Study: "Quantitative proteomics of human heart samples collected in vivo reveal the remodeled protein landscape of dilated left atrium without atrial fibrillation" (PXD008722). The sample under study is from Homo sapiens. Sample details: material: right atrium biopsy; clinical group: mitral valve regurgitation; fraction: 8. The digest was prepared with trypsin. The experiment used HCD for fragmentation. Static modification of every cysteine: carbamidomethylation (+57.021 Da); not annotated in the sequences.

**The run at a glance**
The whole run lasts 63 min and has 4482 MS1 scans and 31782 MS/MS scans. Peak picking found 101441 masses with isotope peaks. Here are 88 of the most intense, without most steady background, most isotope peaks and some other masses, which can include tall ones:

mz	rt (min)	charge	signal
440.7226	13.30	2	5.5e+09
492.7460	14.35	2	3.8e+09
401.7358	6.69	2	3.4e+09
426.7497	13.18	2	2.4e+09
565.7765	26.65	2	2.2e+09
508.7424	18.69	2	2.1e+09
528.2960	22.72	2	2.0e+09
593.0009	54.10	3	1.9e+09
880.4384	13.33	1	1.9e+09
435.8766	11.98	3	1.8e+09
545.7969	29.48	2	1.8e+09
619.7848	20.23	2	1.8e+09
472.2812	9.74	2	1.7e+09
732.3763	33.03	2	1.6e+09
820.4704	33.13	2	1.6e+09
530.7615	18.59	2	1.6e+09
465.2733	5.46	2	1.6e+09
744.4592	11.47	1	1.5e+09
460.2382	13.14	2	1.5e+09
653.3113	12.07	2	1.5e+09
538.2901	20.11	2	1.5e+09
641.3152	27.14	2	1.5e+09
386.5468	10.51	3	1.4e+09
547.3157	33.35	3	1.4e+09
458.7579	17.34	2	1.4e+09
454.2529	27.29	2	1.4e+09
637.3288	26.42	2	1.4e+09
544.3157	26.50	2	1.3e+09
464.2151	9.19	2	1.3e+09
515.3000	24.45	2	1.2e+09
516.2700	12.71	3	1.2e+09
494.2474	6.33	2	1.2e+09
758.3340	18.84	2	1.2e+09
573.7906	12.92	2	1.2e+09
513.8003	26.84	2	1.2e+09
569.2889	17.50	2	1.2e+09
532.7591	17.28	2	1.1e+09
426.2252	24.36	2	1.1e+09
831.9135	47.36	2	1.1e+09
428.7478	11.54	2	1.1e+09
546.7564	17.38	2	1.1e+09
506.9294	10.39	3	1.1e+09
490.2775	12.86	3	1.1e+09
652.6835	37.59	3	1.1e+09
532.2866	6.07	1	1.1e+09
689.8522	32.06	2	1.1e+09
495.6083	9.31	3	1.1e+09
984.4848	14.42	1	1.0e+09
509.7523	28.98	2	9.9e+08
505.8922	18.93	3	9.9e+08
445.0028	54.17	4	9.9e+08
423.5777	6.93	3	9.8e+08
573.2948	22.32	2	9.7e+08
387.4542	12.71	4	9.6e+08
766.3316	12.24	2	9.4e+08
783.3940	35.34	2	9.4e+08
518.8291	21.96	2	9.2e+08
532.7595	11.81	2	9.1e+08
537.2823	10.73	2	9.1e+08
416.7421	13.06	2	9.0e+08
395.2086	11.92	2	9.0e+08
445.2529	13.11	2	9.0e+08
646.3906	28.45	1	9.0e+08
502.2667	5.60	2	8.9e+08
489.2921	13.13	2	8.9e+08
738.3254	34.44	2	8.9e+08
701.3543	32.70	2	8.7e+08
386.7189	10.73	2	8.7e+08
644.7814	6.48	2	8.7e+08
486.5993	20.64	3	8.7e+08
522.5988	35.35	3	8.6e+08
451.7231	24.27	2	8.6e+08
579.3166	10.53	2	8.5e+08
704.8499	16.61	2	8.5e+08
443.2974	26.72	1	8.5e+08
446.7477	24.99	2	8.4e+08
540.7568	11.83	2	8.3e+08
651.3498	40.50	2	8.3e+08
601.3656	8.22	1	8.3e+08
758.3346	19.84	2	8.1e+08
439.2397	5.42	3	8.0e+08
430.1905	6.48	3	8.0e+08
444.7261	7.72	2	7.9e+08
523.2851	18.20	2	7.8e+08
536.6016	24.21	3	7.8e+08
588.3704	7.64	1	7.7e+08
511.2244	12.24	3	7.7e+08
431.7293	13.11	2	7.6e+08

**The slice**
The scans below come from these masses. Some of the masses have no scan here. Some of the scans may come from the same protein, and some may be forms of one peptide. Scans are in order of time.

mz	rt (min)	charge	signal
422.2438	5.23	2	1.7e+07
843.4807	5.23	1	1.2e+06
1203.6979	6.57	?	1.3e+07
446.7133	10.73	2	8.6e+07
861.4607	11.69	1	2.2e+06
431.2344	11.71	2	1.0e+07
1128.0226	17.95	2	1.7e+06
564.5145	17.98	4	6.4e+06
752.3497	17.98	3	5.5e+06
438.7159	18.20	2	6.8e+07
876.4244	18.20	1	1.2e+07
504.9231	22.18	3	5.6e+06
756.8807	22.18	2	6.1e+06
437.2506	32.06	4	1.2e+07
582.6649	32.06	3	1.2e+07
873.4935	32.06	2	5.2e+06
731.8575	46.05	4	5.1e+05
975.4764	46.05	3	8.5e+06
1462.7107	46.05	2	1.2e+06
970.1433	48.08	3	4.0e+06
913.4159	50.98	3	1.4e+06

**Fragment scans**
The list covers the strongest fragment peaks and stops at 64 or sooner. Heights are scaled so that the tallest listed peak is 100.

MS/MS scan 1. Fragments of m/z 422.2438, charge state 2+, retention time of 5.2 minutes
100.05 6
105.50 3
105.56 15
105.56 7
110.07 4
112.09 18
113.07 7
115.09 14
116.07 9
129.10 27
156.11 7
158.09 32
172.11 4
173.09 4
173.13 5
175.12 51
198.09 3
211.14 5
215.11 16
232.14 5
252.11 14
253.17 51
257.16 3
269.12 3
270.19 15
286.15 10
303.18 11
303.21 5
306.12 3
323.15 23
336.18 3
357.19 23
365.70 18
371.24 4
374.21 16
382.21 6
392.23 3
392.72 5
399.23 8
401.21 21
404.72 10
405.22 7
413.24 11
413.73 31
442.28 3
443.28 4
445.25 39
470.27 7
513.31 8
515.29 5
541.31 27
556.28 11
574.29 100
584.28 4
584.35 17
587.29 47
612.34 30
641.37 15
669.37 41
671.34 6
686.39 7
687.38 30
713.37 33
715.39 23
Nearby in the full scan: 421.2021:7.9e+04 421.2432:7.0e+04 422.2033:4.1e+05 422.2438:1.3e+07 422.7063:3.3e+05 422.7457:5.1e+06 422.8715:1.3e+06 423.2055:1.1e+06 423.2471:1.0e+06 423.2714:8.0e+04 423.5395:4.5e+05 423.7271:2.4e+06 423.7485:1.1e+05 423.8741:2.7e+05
Best hit: LREAAAGR
Posterior probability: 99%
Alternative assignments: none
Protein: Spectrin beta chain, erythrocytic (SPTB, P11277)
Identified fragments:
112.09 imm(R-NH3)
158.09 y1-NH3
175.12 y1
215.11 y2-NH3
232.14 y2
253.17 b2-NH3
270.19 b2
286.15 y3-NH3
303.18 y3
357.19 y4-NH3
365.70 y7^2
371.24 a3
374.21 y4
382.21 b3-NH3
399.23 b3
413.24 p-H2O^2
413.73 p-NH3^2
442.28 a4
445.25 y5
470.27 b4
513.31 a5
541.31 b5
556.28 y6-H2O
574.29 y6
584.35 a6
612.34 b6
641.37 a7
669.37 b7
713.37 y7-NH3

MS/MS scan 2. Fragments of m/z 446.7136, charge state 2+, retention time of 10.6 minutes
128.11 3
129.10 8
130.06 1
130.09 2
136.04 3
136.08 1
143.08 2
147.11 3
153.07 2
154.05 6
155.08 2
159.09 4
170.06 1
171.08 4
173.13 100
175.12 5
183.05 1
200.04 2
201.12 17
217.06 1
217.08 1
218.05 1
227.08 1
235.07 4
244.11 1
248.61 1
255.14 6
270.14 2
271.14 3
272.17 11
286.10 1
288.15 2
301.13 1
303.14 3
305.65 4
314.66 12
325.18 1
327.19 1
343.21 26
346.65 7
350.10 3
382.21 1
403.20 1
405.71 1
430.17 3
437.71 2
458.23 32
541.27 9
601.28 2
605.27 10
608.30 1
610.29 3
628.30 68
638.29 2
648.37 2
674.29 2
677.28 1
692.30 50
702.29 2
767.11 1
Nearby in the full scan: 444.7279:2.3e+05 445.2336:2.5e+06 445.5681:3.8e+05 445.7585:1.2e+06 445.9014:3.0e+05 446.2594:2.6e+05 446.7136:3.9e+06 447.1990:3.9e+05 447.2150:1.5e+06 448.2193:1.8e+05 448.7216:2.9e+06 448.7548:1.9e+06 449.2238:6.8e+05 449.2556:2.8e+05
Best hit: SLSM(+15.99)DAPR
Posterior probability: 99%
Alternative assignments: none
Protein: Gamma-sarcoglycan (SGCG, Q13326)
Identified fragments:
173.13 a2
175.12 y1
201.12 b2
217.06 int SM(+15.99)-H2O
235.07 int SM(+15.99)
255.14 y2-NH3
270.14 b3-H2O
271.14 y5-CH4SO^2
272.17 y2
288.15 b3
303.14 y5^2
314.66 y6-CH4SO^2
343.21 y3
346.65 y6^2
350.10 int SM(+15.99)D
403.20 y7^2
437.71 p-H2O^2
458.23 y4
541.27 y5-CH4SO
605.27 y5
628.30 y6-CH4SO
674.29 y6-H2O
692.30 y6

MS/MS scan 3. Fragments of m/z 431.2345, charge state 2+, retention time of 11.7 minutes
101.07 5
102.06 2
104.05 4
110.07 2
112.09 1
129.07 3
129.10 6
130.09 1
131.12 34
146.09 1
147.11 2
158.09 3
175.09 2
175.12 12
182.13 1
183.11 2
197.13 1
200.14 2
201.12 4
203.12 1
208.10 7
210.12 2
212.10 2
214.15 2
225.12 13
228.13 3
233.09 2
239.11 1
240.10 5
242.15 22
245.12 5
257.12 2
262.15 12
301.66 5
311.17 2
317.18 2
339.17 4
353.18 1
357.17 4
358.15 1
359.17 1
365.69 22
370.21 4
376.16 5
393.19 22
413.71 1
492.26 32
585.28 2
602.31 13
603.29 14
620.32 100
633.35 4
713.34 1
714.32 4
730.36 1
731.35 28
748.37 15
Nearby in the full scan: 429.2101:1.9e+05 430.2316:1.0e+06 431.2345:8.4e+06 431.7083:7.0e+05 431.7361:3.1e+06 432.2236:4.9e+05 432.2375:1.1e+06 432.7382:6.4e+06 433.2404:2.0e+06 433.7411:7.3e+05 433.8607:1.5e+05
Best hit: LQQVMSR
Posterior probability: 99%
Alternative assignments: none
Protein: Spectrin beta chain, erythrocytic (SPTB, P11277)
Identified fragments:
101.07 imm(Q)
104.05 imm(M)
112.09 imm(R-NH3)
158.09 y1-NH3
175.12 y1
200.14 int QV-CO
214.15 a2
225.12 b2-NH3
228.13 int QV
242.15 b2
245.12 y2-NH3
257.12 int QQ
262.15 y2
301.66 y5-H2O^2
353.18 b3-NH3
359.17 int QVM
365.69 y6-H2O^2
370.21 b3
376.16 y3-NH3
393.19 y3
492.26 y4
602.31 y5-H2O
603.29 y5-NH3
620.32 y5
730.36 y6-H2O
731.35 y6-NH3
748.37 y6

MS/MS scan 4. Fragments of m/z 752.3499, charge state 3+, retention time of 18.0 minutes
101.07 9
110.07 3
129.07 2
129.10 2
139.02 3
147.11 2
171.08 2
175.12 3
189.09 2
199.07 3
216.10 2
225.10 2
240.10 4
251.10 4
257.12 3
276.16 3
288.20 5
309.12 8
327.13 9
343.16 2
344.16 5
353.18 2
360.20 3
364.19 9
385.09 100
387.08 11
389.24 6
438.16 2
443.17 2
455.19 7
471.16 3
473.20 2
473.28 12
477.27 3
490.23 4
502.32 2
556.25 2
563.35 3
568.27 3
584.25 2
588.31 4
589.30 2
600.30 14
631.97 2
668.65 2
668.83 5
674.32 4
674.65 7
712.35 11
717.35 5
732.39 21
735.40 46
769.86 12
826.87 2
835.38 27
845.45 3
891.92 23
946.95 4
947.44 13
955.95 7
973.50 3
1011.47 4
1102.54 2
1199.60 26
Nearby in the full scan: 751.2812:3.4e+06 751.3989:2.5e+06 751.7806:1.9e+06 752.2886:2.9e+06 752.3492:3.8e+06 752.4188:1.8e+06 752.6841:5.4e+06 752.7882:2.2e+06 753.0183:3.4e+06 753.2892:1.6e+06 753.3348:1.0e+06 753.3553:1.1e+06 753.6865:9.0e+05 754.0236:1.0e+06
Best hit: ESQQLMDSHPEQKEDIGQR
Posterior probability: 99%
Alternative assignments: none
Protein: Spectrin beta chain, erythrocytic (SPTB, P11277)
Identified fragments:
101.07 imm(Q)
110.07 imm(H)
175.12 y1
189.09 a2
199.07 b2-H2O
216.10 int SQ
225.10 int SH
257.12 int QQ
327.13 b3-H2O
344.16 int SQQ
360.20 y3
455.19 b4-H2O
471.16 int MDSH
473.20 b4
473.28 y4
568.27 b5-H2O
588.31 y5
600.30 y10^2
668.83 y11^2
712.35 y12^2
717.35 y6
826.87 y14-NH3^2
835.38 y14^2
845.45 y7
891.92 y15^2
946.95 y16-H2O^2
947.44 y16-NH3^2
955.95 y16^2
973.50 y8
1011.47 y17-NH3^2
1102.54 y9
1199.60 y10

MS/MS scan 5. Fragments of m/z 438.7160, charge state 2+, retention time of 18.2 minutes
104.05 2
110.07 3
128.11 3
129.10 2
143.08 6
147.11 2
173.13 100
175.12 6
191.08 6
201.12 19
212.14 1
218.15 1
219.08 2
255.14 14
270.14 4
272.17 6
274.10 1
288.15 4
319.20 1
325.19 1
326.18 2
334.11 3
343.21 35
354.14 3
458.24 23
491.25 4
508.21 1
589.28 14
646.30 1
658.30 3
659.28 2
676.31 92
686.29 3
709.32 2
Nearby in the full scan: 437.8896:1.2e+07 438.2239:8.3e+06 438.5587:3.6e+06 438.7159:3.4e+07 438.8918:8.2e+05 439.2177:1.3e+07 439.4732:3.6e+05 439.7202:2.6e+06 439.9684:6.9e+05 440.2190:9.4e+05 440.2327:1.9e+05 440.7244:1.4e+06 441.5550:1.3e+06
Compared with scan 2, this peptide measures about 16.00 Da lighter. The peaks in common include that scan's b2, b3, y1, y2, y3 and y4. Moved by the same mass: that scan's y5 to 589.28, y6 to 676.31.
Best hit: SLSMDAPR
Posterior probability: 99%
Alternative assignments: none
Protein: Gamma-sarcoglycan (SGCG, Q13326)
Identified fragments:
104.05 imm(M)
173.13 a2
175.12 y1
191.08 int SM-CO
201.12 b2
219.08 int SM
255.14 y2-NH3
270.14 b3-H2O
272.17 y2
288.15 b3
326.18 y3-NH3
334.11 int SMD
343.21 y3
458.24 y4
589.28 y5
658.30 y6-H2O
659.28 y6-NH3
676.31 y6
Another precursor seems to contribute: SEHPGLSIGDTAK, charge 3, m/z 437.89; its peaks: y1 147.11, y2 218.15, y3 319.20, b3 354.14, y5 491.25, b5 508.21

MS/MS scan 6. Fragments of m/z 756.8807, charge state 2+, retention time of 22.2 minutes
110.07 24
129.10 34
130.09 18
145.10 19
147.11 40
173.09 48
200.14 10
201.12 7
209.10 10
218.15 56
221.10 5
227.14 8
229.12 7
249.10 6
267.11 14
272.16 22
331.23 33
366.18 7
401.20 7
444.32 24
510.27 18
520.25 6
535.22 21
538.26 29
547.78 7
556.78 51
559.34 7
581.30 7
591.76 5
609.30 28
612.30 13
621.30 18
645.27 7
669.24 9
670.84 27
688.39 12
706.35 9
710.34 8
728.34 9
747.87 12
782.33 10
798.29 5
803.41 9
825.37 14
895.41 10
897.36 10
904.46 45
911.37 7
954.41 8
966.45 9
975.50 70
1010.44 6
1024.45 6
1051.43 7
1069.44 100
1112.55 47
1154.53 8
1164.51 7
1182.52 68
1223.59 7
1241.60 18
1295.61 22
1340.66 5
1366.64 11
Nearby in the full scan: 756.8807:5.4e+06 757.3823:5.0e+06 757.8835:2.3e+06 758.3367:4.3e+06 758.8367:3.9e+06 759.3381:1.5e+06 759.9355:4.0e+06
Best hit: TAVEHATDEDILAK
Posterior probability: 99%
Alternative assignments: none
Protein: Isoform 2 of Lipopolysaccharide-responsive and beige-like anchor protein (LRBA, P50851-2)
Identified fragments:
110.07 imm(H)
129.10 y1-H2O
130.09 y1-NH3
145.10 a2
147.11 y1
173.09 b2
200.14 y2-H2O
201.12 y2-NH3
209.10 int HA
218.15 y2
229.12 int VE
249.10 int EH-H2O
267.11 int EH
272.16 b3
331.23 y3
366.18 int VEH
401.20 b4
444.32 y4
510.27 a5
520.25 b5-H2O
535.22 b10^2
538.26 b5
547.78 y10-H2O^2
556.78 y10^2
559.34 y5
581.30 a6
591.76 b11^2
609.30 b6
612.30 y11-H2O^2
621.30 y11^2
670.84 y12^2
688.39 y6
706.35 y13^2
710.34 b7
747.87 p-H2O^2
803.41 y7
825.37 b8
904.46 y8
954.41 b9
975.50 y9
1051.43 b10-H2O
1069.44 b10
1112.55 y10
1154.53 a11
1164.51 b11-H2O
1182.52 b11
1223.59 y11-H2O
1241.60 y11
1295.61 b12
1340.66 y12
1366.64 b13

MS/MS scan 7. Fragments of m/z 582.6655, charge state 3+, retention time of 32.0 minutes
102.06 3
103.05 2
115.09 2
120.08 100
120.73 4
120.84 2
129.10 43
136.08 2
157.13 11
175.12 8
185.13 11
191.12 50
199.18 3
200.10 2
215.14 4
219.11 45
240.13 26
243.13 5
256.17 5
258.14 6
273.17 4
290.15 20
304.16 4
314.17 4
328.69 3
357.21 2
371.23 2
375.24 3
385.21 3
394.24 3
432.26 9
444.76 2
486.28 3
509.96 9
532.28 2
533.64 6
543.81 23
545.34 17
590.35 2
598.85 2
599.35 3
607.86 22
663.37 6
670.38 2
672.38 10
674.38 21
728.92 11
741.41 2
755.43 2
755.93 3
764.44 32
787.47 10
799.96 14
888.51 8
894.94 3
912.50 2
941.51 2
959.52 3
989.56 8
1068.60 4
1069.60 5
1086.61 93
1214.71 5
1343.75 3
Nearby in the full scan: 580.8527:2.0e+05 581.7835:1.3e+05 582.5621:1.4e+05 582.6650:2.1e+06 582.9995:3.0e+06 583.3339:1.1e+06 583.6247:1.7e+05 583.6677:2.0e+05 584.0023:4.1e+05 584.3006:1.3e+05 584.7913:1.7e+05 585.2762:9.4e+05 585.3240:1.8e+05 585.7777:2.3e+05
Best hit: FAALEKPTTLELKER
Posterior probability: 99%
Alternative assignments: none
Protein: Spectrin beta chain, erythrocytic (SPTB, P11277)
Identified fragments:
102.06 imm(E)
120.08 imm(F)
157.13 int AL-CO
175.12 y1
185.13 int AL
191.12 a2
215.14 int TL
219.11 b2
240.13 int EK-H2O
243.13 int LE
256.17 int AAL
258.14 int EK
273.17 y4^2
290.15 b3
304.16 y2
314.17 int ALE
328.69 y5-H2O^2
371.23 int LEK
385.21 int AALE
394.24 y6^2
432.26 y3
444.76 y7^2
486.28 y8-H2O^2
509.96 y13^3
532.28 b5
533.64 y14^3
543.81 y9^2
545.34 y4
598.85 y10-H2O^2
599.35 y10-NH3^2
607.86 y10^2
663.37 y11-H2O^2
672.38 y11^2
674.38 y5
728.92 y12^2
755.43 y13-H2O^2
755.93 y13-NH3^2
764.44 y13^2
787.47 y6
799.96 y14^2
888.51 y7
941.51 b9-H2O
959.52 b9
989.56 y8
1068.60 y9-H2O
1086.61 y9
1214.71 y10
1343.75 y11

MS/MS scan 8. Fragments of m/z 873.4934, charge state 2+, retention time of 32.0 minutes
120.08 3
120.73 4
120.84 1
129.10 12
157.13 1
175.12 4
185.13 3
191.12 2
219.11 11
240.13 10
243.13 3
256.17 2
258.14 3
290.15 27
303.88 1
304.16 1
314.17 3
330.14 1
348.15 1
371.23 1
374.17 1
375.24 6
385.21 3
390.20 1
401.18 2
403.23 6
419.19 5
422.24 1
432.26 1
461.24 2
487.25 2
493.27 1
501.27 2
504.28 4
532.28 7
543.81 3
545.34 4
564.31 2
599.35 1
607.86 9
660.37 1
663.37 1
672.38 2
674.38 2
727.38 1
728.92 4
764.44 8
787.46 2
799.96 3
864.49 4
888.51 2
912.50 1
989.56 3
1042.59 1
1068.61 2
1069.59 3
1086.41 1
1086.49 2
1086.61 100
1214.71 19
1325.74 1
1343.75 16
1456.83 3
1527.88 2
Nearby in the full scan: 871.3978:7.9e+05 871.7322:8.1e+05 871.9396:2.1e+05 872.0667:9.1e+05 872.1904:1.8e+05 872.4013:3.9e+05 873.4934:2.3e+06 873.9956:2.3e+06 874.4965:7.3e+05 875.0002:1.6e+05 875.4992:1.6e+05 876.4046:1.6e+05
Same neutral mass as scan 7, in a different charge state and at about the same time. Shared peaks include that scan's y9^2, y10, y10^2, y11, y11^2, y12^2, y13^2 and y14^2.
Best hit: FAALEKPTTLELKER
Posterior probability: 99%
Alternative assignments: none
Protein: Spectrin beta chain, erythrocytic (SPTB, P11277)
Identified fragments:
120.08 imm(F)
157.13 int AL-CO
175.12 y1
185.13 int AL
191.12 a2
219.11 b2
240.13 int EK-H2O
243.13 int LE
256.17 int AAL
258.14 int EK
290.15 b3
304.16 y2
314.17 int ALE
371.23 int LEK
375.24 a4
385.21 int AALE
403.23 b4
432.26 y3
504.28 a5
532.28 b5
543.81 y9^2
545.34 y4
599.35 y10-NH3^2
607.86 y10^2
660.37 b6
663.37 y11-H2O^2
672.38 y11^2
674.38 y5
728.92 y12^2
764.44 y13^2
787.46 y6
799.96 y14^2
864.49 p-H2O^2
888.51 y7
989.56 y8
1069.59 y9-NH3
1086.61 y9
1214.71 y10
1325.74 y11-H2O
1343.75 y11
1456.83 y12
1527.88 y13

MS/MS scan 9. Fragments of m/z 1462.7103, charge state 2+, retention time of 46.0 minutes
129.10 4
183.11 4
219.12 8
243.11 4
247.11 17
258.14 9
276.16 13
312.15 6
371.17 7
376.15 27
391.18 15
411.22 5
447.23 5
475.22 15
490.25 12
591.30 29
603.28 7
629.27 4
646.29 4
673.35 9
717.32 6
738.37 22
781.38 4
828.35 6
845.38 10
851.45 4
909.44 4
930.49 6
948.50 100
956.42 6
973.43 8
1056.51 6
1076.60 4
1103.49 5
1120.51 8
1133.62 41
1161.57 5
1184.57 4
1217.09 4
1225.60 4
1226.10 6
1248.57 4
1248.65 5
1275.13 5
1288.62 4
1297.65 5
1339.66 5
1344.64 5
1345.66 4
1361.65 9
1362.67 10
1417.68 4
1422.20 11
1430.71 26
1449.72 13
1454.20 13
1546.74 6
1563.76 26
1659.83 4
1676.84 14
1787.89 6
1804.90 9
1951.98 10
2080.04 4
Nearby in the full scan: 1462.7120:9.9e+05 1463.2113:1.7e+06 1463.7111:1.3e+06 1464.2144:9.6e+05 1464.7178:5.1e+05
Best hit: M(+15.99)VEVQNQQFQINSNDGKPLFTVDEK
Posterior probability: 99%
Alternative assignments: none
Protein: Gamma-sarcoglycan (SGCG, Q13326)
Identified fragments:
129.10 y1-H2O
183.11 b2-CH4SO
219.12 a2
243.11 int QN
247.11 b2
258.14 y2-H2O
276.16 y2
312.15 b3-CH4SO
371.17 int QNQ
376.15 b3
391.18 y3
411.22 b4-CH4SO
447.23 a4
475.22 b4
490.25 y4
591.30 y5
603.28 b5
673.35 int PLFTVD
717.32 b6
738.37 y6
781.38 b7-CH4SO
828.35 b7-NH3
845.38 b7
851.45 y7
909.44 b8-CH4SO
930.49 y8-H2O
948.50 y8
956.42 b8-NH3
973.43 b8
1056.51 b9-CH4SO
1076.60 y9
1103.49 b9-NH3
1120.51 b9
1133.62 y10
1161.57 y20^2
1184.57 b10-CH4SO
1217.09 y21-NH3^2
1225.60 y21^2
1226.10 y21^2 13C
1248.57 b10
1248.65 y11
1275.13 y22^2
1297.65 b11-CH4SO
1339.66 y23^2
1345.66 y12-NH3
1361.65 b11
1430.71 p-CH4SO^2
1449.72 y13
1454.20 p-NH3^2
1546.74 y14-NH3
1563.76 y14
1659.83 y15-NH3
1676.84 y15
1787.89 y16-NH3
1804.90 y16
1951.98 y17
2080.04 y18

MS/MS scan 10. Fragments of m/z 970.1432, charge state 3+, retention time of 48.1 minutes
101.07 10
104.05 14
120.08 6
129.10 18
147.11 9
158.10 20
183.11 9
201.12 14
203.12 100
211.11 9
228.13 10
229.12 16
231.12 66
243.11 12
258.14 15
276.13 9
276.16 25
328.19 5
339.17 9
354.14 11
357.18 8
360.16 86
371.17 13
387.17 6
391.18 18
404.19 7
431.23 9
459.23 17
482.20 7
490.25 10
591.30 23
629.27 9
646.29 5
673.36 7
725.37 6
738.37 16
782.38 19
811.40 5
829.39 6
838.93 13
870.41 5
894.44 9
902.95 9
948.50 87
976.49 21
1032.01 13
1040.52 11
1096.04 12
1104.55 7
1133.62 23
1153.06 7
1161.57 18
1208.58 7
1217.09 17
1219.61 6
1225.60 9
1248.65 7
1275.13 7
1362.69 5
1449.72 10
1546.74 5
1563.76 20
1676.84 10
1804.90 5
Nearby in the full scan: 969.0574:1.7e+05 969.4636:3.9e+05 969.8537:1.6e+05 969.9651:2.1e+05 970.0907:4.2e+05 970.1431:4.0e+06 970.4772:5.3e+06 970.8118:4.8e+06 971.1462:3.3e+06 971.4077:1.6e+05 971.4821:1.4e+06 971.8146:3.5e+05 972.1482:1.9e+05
Compared with scan 9, this peptide measures about 16.00 Da lighter. Shared peaks include that scan's y11, y13, y14, y15, y16, y20^2, y21^2 and y22^2. Moved by the same mass: scan 9's b2 to 231.12, b3 to 360.16, b4 to 459.23, b7 to 829.39.
Best hit: MVEVQNQQFQINSNDGKPLFTVDEK
Posterior probability: 99%
Alternative assignments: none
Protein: Gamma-sarcoglycan (SGCG, Q13326)
Identified fragments:
101.07 imm(Q)
104.05 imm(M)
120.08 imm(F)
129.10 y1-H2O
147.11 y1
183.11 int TV-H2O
201.12 int TV
203.12 a2
211.11 int VE-H2O
228.13 int VQ
229.12 int VE
231.12 b2
243.11 int QN
258.14 y2-H2O
276.13 int QF
276.16 y2
328.19 int VEV
339.17 int EVQ-H2O
357.18 int EVQ
360.16 b3
371.17 int QNQ
391.18 y3
404.19 int QQF
431.23 a4
459.23 b4
490.25 y4
591.30 y5
673.36 int PLFTVD
725.37 y13^2
738.37 y6
782.38 y14^2
829.39 b7
838.93 y15^2
894.44 y16-NH3^2
902.95 y16^2
948.50 y8
976.49 y17^2
1032.01 y18-NH3^2
1040.52 y18^2
1096.04 y19-NH3^2
1104.55 y19^2
1133.62 y10
1153.06 y20-NH3^2
1161.57 y20^2
1217.09 y21-NH3^2
1225.60 y21^2
1248.65 y11
1275.13 y22^2
1362.69 y12
1449.72 y13
1546.74 b13
1563.76 y14
1676.84 y15
1804.90 y16

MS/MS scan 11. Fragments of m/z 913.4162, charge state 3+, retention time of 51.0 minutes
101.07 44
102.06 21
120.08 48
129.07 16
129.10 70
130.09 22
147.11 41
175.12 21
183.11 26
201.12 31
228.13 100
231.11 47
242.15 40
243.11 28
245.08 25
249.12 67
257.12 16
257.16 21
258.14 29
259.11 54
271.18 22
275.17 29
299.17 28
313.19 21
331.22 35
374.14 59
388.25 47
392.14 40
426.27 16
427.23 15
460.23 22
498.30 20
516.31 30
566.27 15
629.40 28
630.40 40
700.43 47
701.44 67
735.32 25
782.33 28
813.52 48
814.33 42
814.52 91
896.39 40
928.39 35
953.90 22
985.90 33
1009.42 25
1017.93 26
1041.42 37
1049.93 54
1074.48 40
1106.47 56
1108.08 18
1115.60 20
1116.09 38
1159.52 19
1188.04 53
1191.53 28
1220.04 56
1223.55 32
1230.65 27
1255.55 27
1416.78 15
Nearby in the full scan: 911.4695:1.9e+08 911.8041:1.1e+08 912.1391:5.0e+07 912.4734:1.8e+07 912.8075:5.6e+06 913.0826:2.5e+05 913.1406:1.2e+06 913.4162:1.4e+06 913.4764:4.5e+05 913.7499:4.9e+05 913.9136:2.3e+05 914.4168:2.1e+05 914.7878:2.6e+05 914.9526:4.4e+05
Best hit: GAVAGGLIQDLDNCSVM(+15.99)AVDCEDRR at M+1
Posterior probability: 99%
Alternative assignments: none
Protein: DCC-interacting protein 13-beta (APPL2, Q8NEU8)
Identified fragments:
101.07 a2
102.06 imm(E)
129.07 b2
175.12 y1
228.13 b3
242.15 int AVA
271.18 a4
299.17 b4
331.22 y2
735.32 y5
782.33 y13-CH4SO^2
814.33 y13^2
896.39 y15-CH4SO^2
928.39 y15^2
953.90 y16-CH4SO^2
985.90 y16^2
1017.93 y17-CH4SO^2
1041.42 y17-NH3^2
1049.93 y17^2
1074.48 y18-CH4SO^2
1106.47 y18^2
1159.52 y20-CH4SO^2
1188.04 y21-CH4SO^2
1191.53 y20^2
1220.04 y21^2
1223.55 y22-CH4SO^2
1255.55 y22^2

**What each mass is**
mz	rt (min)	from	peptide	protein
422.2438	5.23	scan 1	LREAAAGR	SPTB
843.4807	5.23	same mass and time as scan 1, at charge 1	LREAAAGR	SPTB
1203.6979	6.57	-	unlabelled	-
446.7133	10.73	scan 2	SLSM(+15.99)DAPR	SGCG
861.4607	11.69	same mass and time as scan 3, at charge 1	LQQVMSR	SPTB
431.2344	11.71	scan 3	LQQVMSR	SPTB
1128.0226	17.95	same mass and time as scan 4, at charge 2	ESQQLMDSHPEQKEDIGQR	SPTB
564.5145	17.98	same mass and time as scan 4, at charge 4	ESQQLMDSHPEQKEDIGQR	SPTB
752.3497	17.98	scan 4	ESQQLMDSHPEQKEDIGQR	SPTB
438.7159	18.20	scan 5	SLSMDAPR	SGCG
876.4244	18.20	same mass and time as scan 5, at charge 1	SLSMDAPR	SGCG
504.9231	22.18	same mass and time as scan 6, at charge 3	TAVEHATDEDILAK	LRBA
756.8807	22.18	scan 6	TAVEHATDEDILAK	LRBA
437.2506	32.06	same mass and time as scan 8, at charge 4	FAALEKPTTLELKER	SPTB
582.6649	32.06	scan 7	FAALEKPTTLELKER	SPTB
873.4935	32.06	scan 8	FAALEKPTTLELKER	SPTB
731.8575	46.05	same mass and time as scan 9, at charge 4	M(+15.99)VEVQNQQFQINSNDGKPLFTVDEK	SGCG
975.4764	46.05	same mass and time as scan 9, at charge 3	M(+15.99)VEVQNQQFQINSNDGKPLFTVDEK	SGCG
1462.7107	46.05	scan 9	M(+15.99)VEVQNQQFQINSNDGKPLFTVDEK	SGCG
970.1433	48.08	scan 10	MVEVQNQQFQINSNDGKPLFTVDEK	SGCG
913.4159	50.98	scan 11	GAVAGGLIQDLDNCSVM(+15.99)AVDCEDRR at M+1	APPL2

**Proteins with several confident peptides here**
- Scans 1, 3, 4, 7 and 8: 4 peptides of Spectrin beta chain, erythrocytic (SPTB, P11277). These scans cover residues 1017-1035, 1569-1576, 1984-1990 and 2065-2079 of its 2137 residues.
- Scans 2, 5, 9 and 10: 2 peptides of Gamma-sarcoglycan (SGCG, Q13326). These scans cover residues 132-156 and 200-207 of its 291 residues.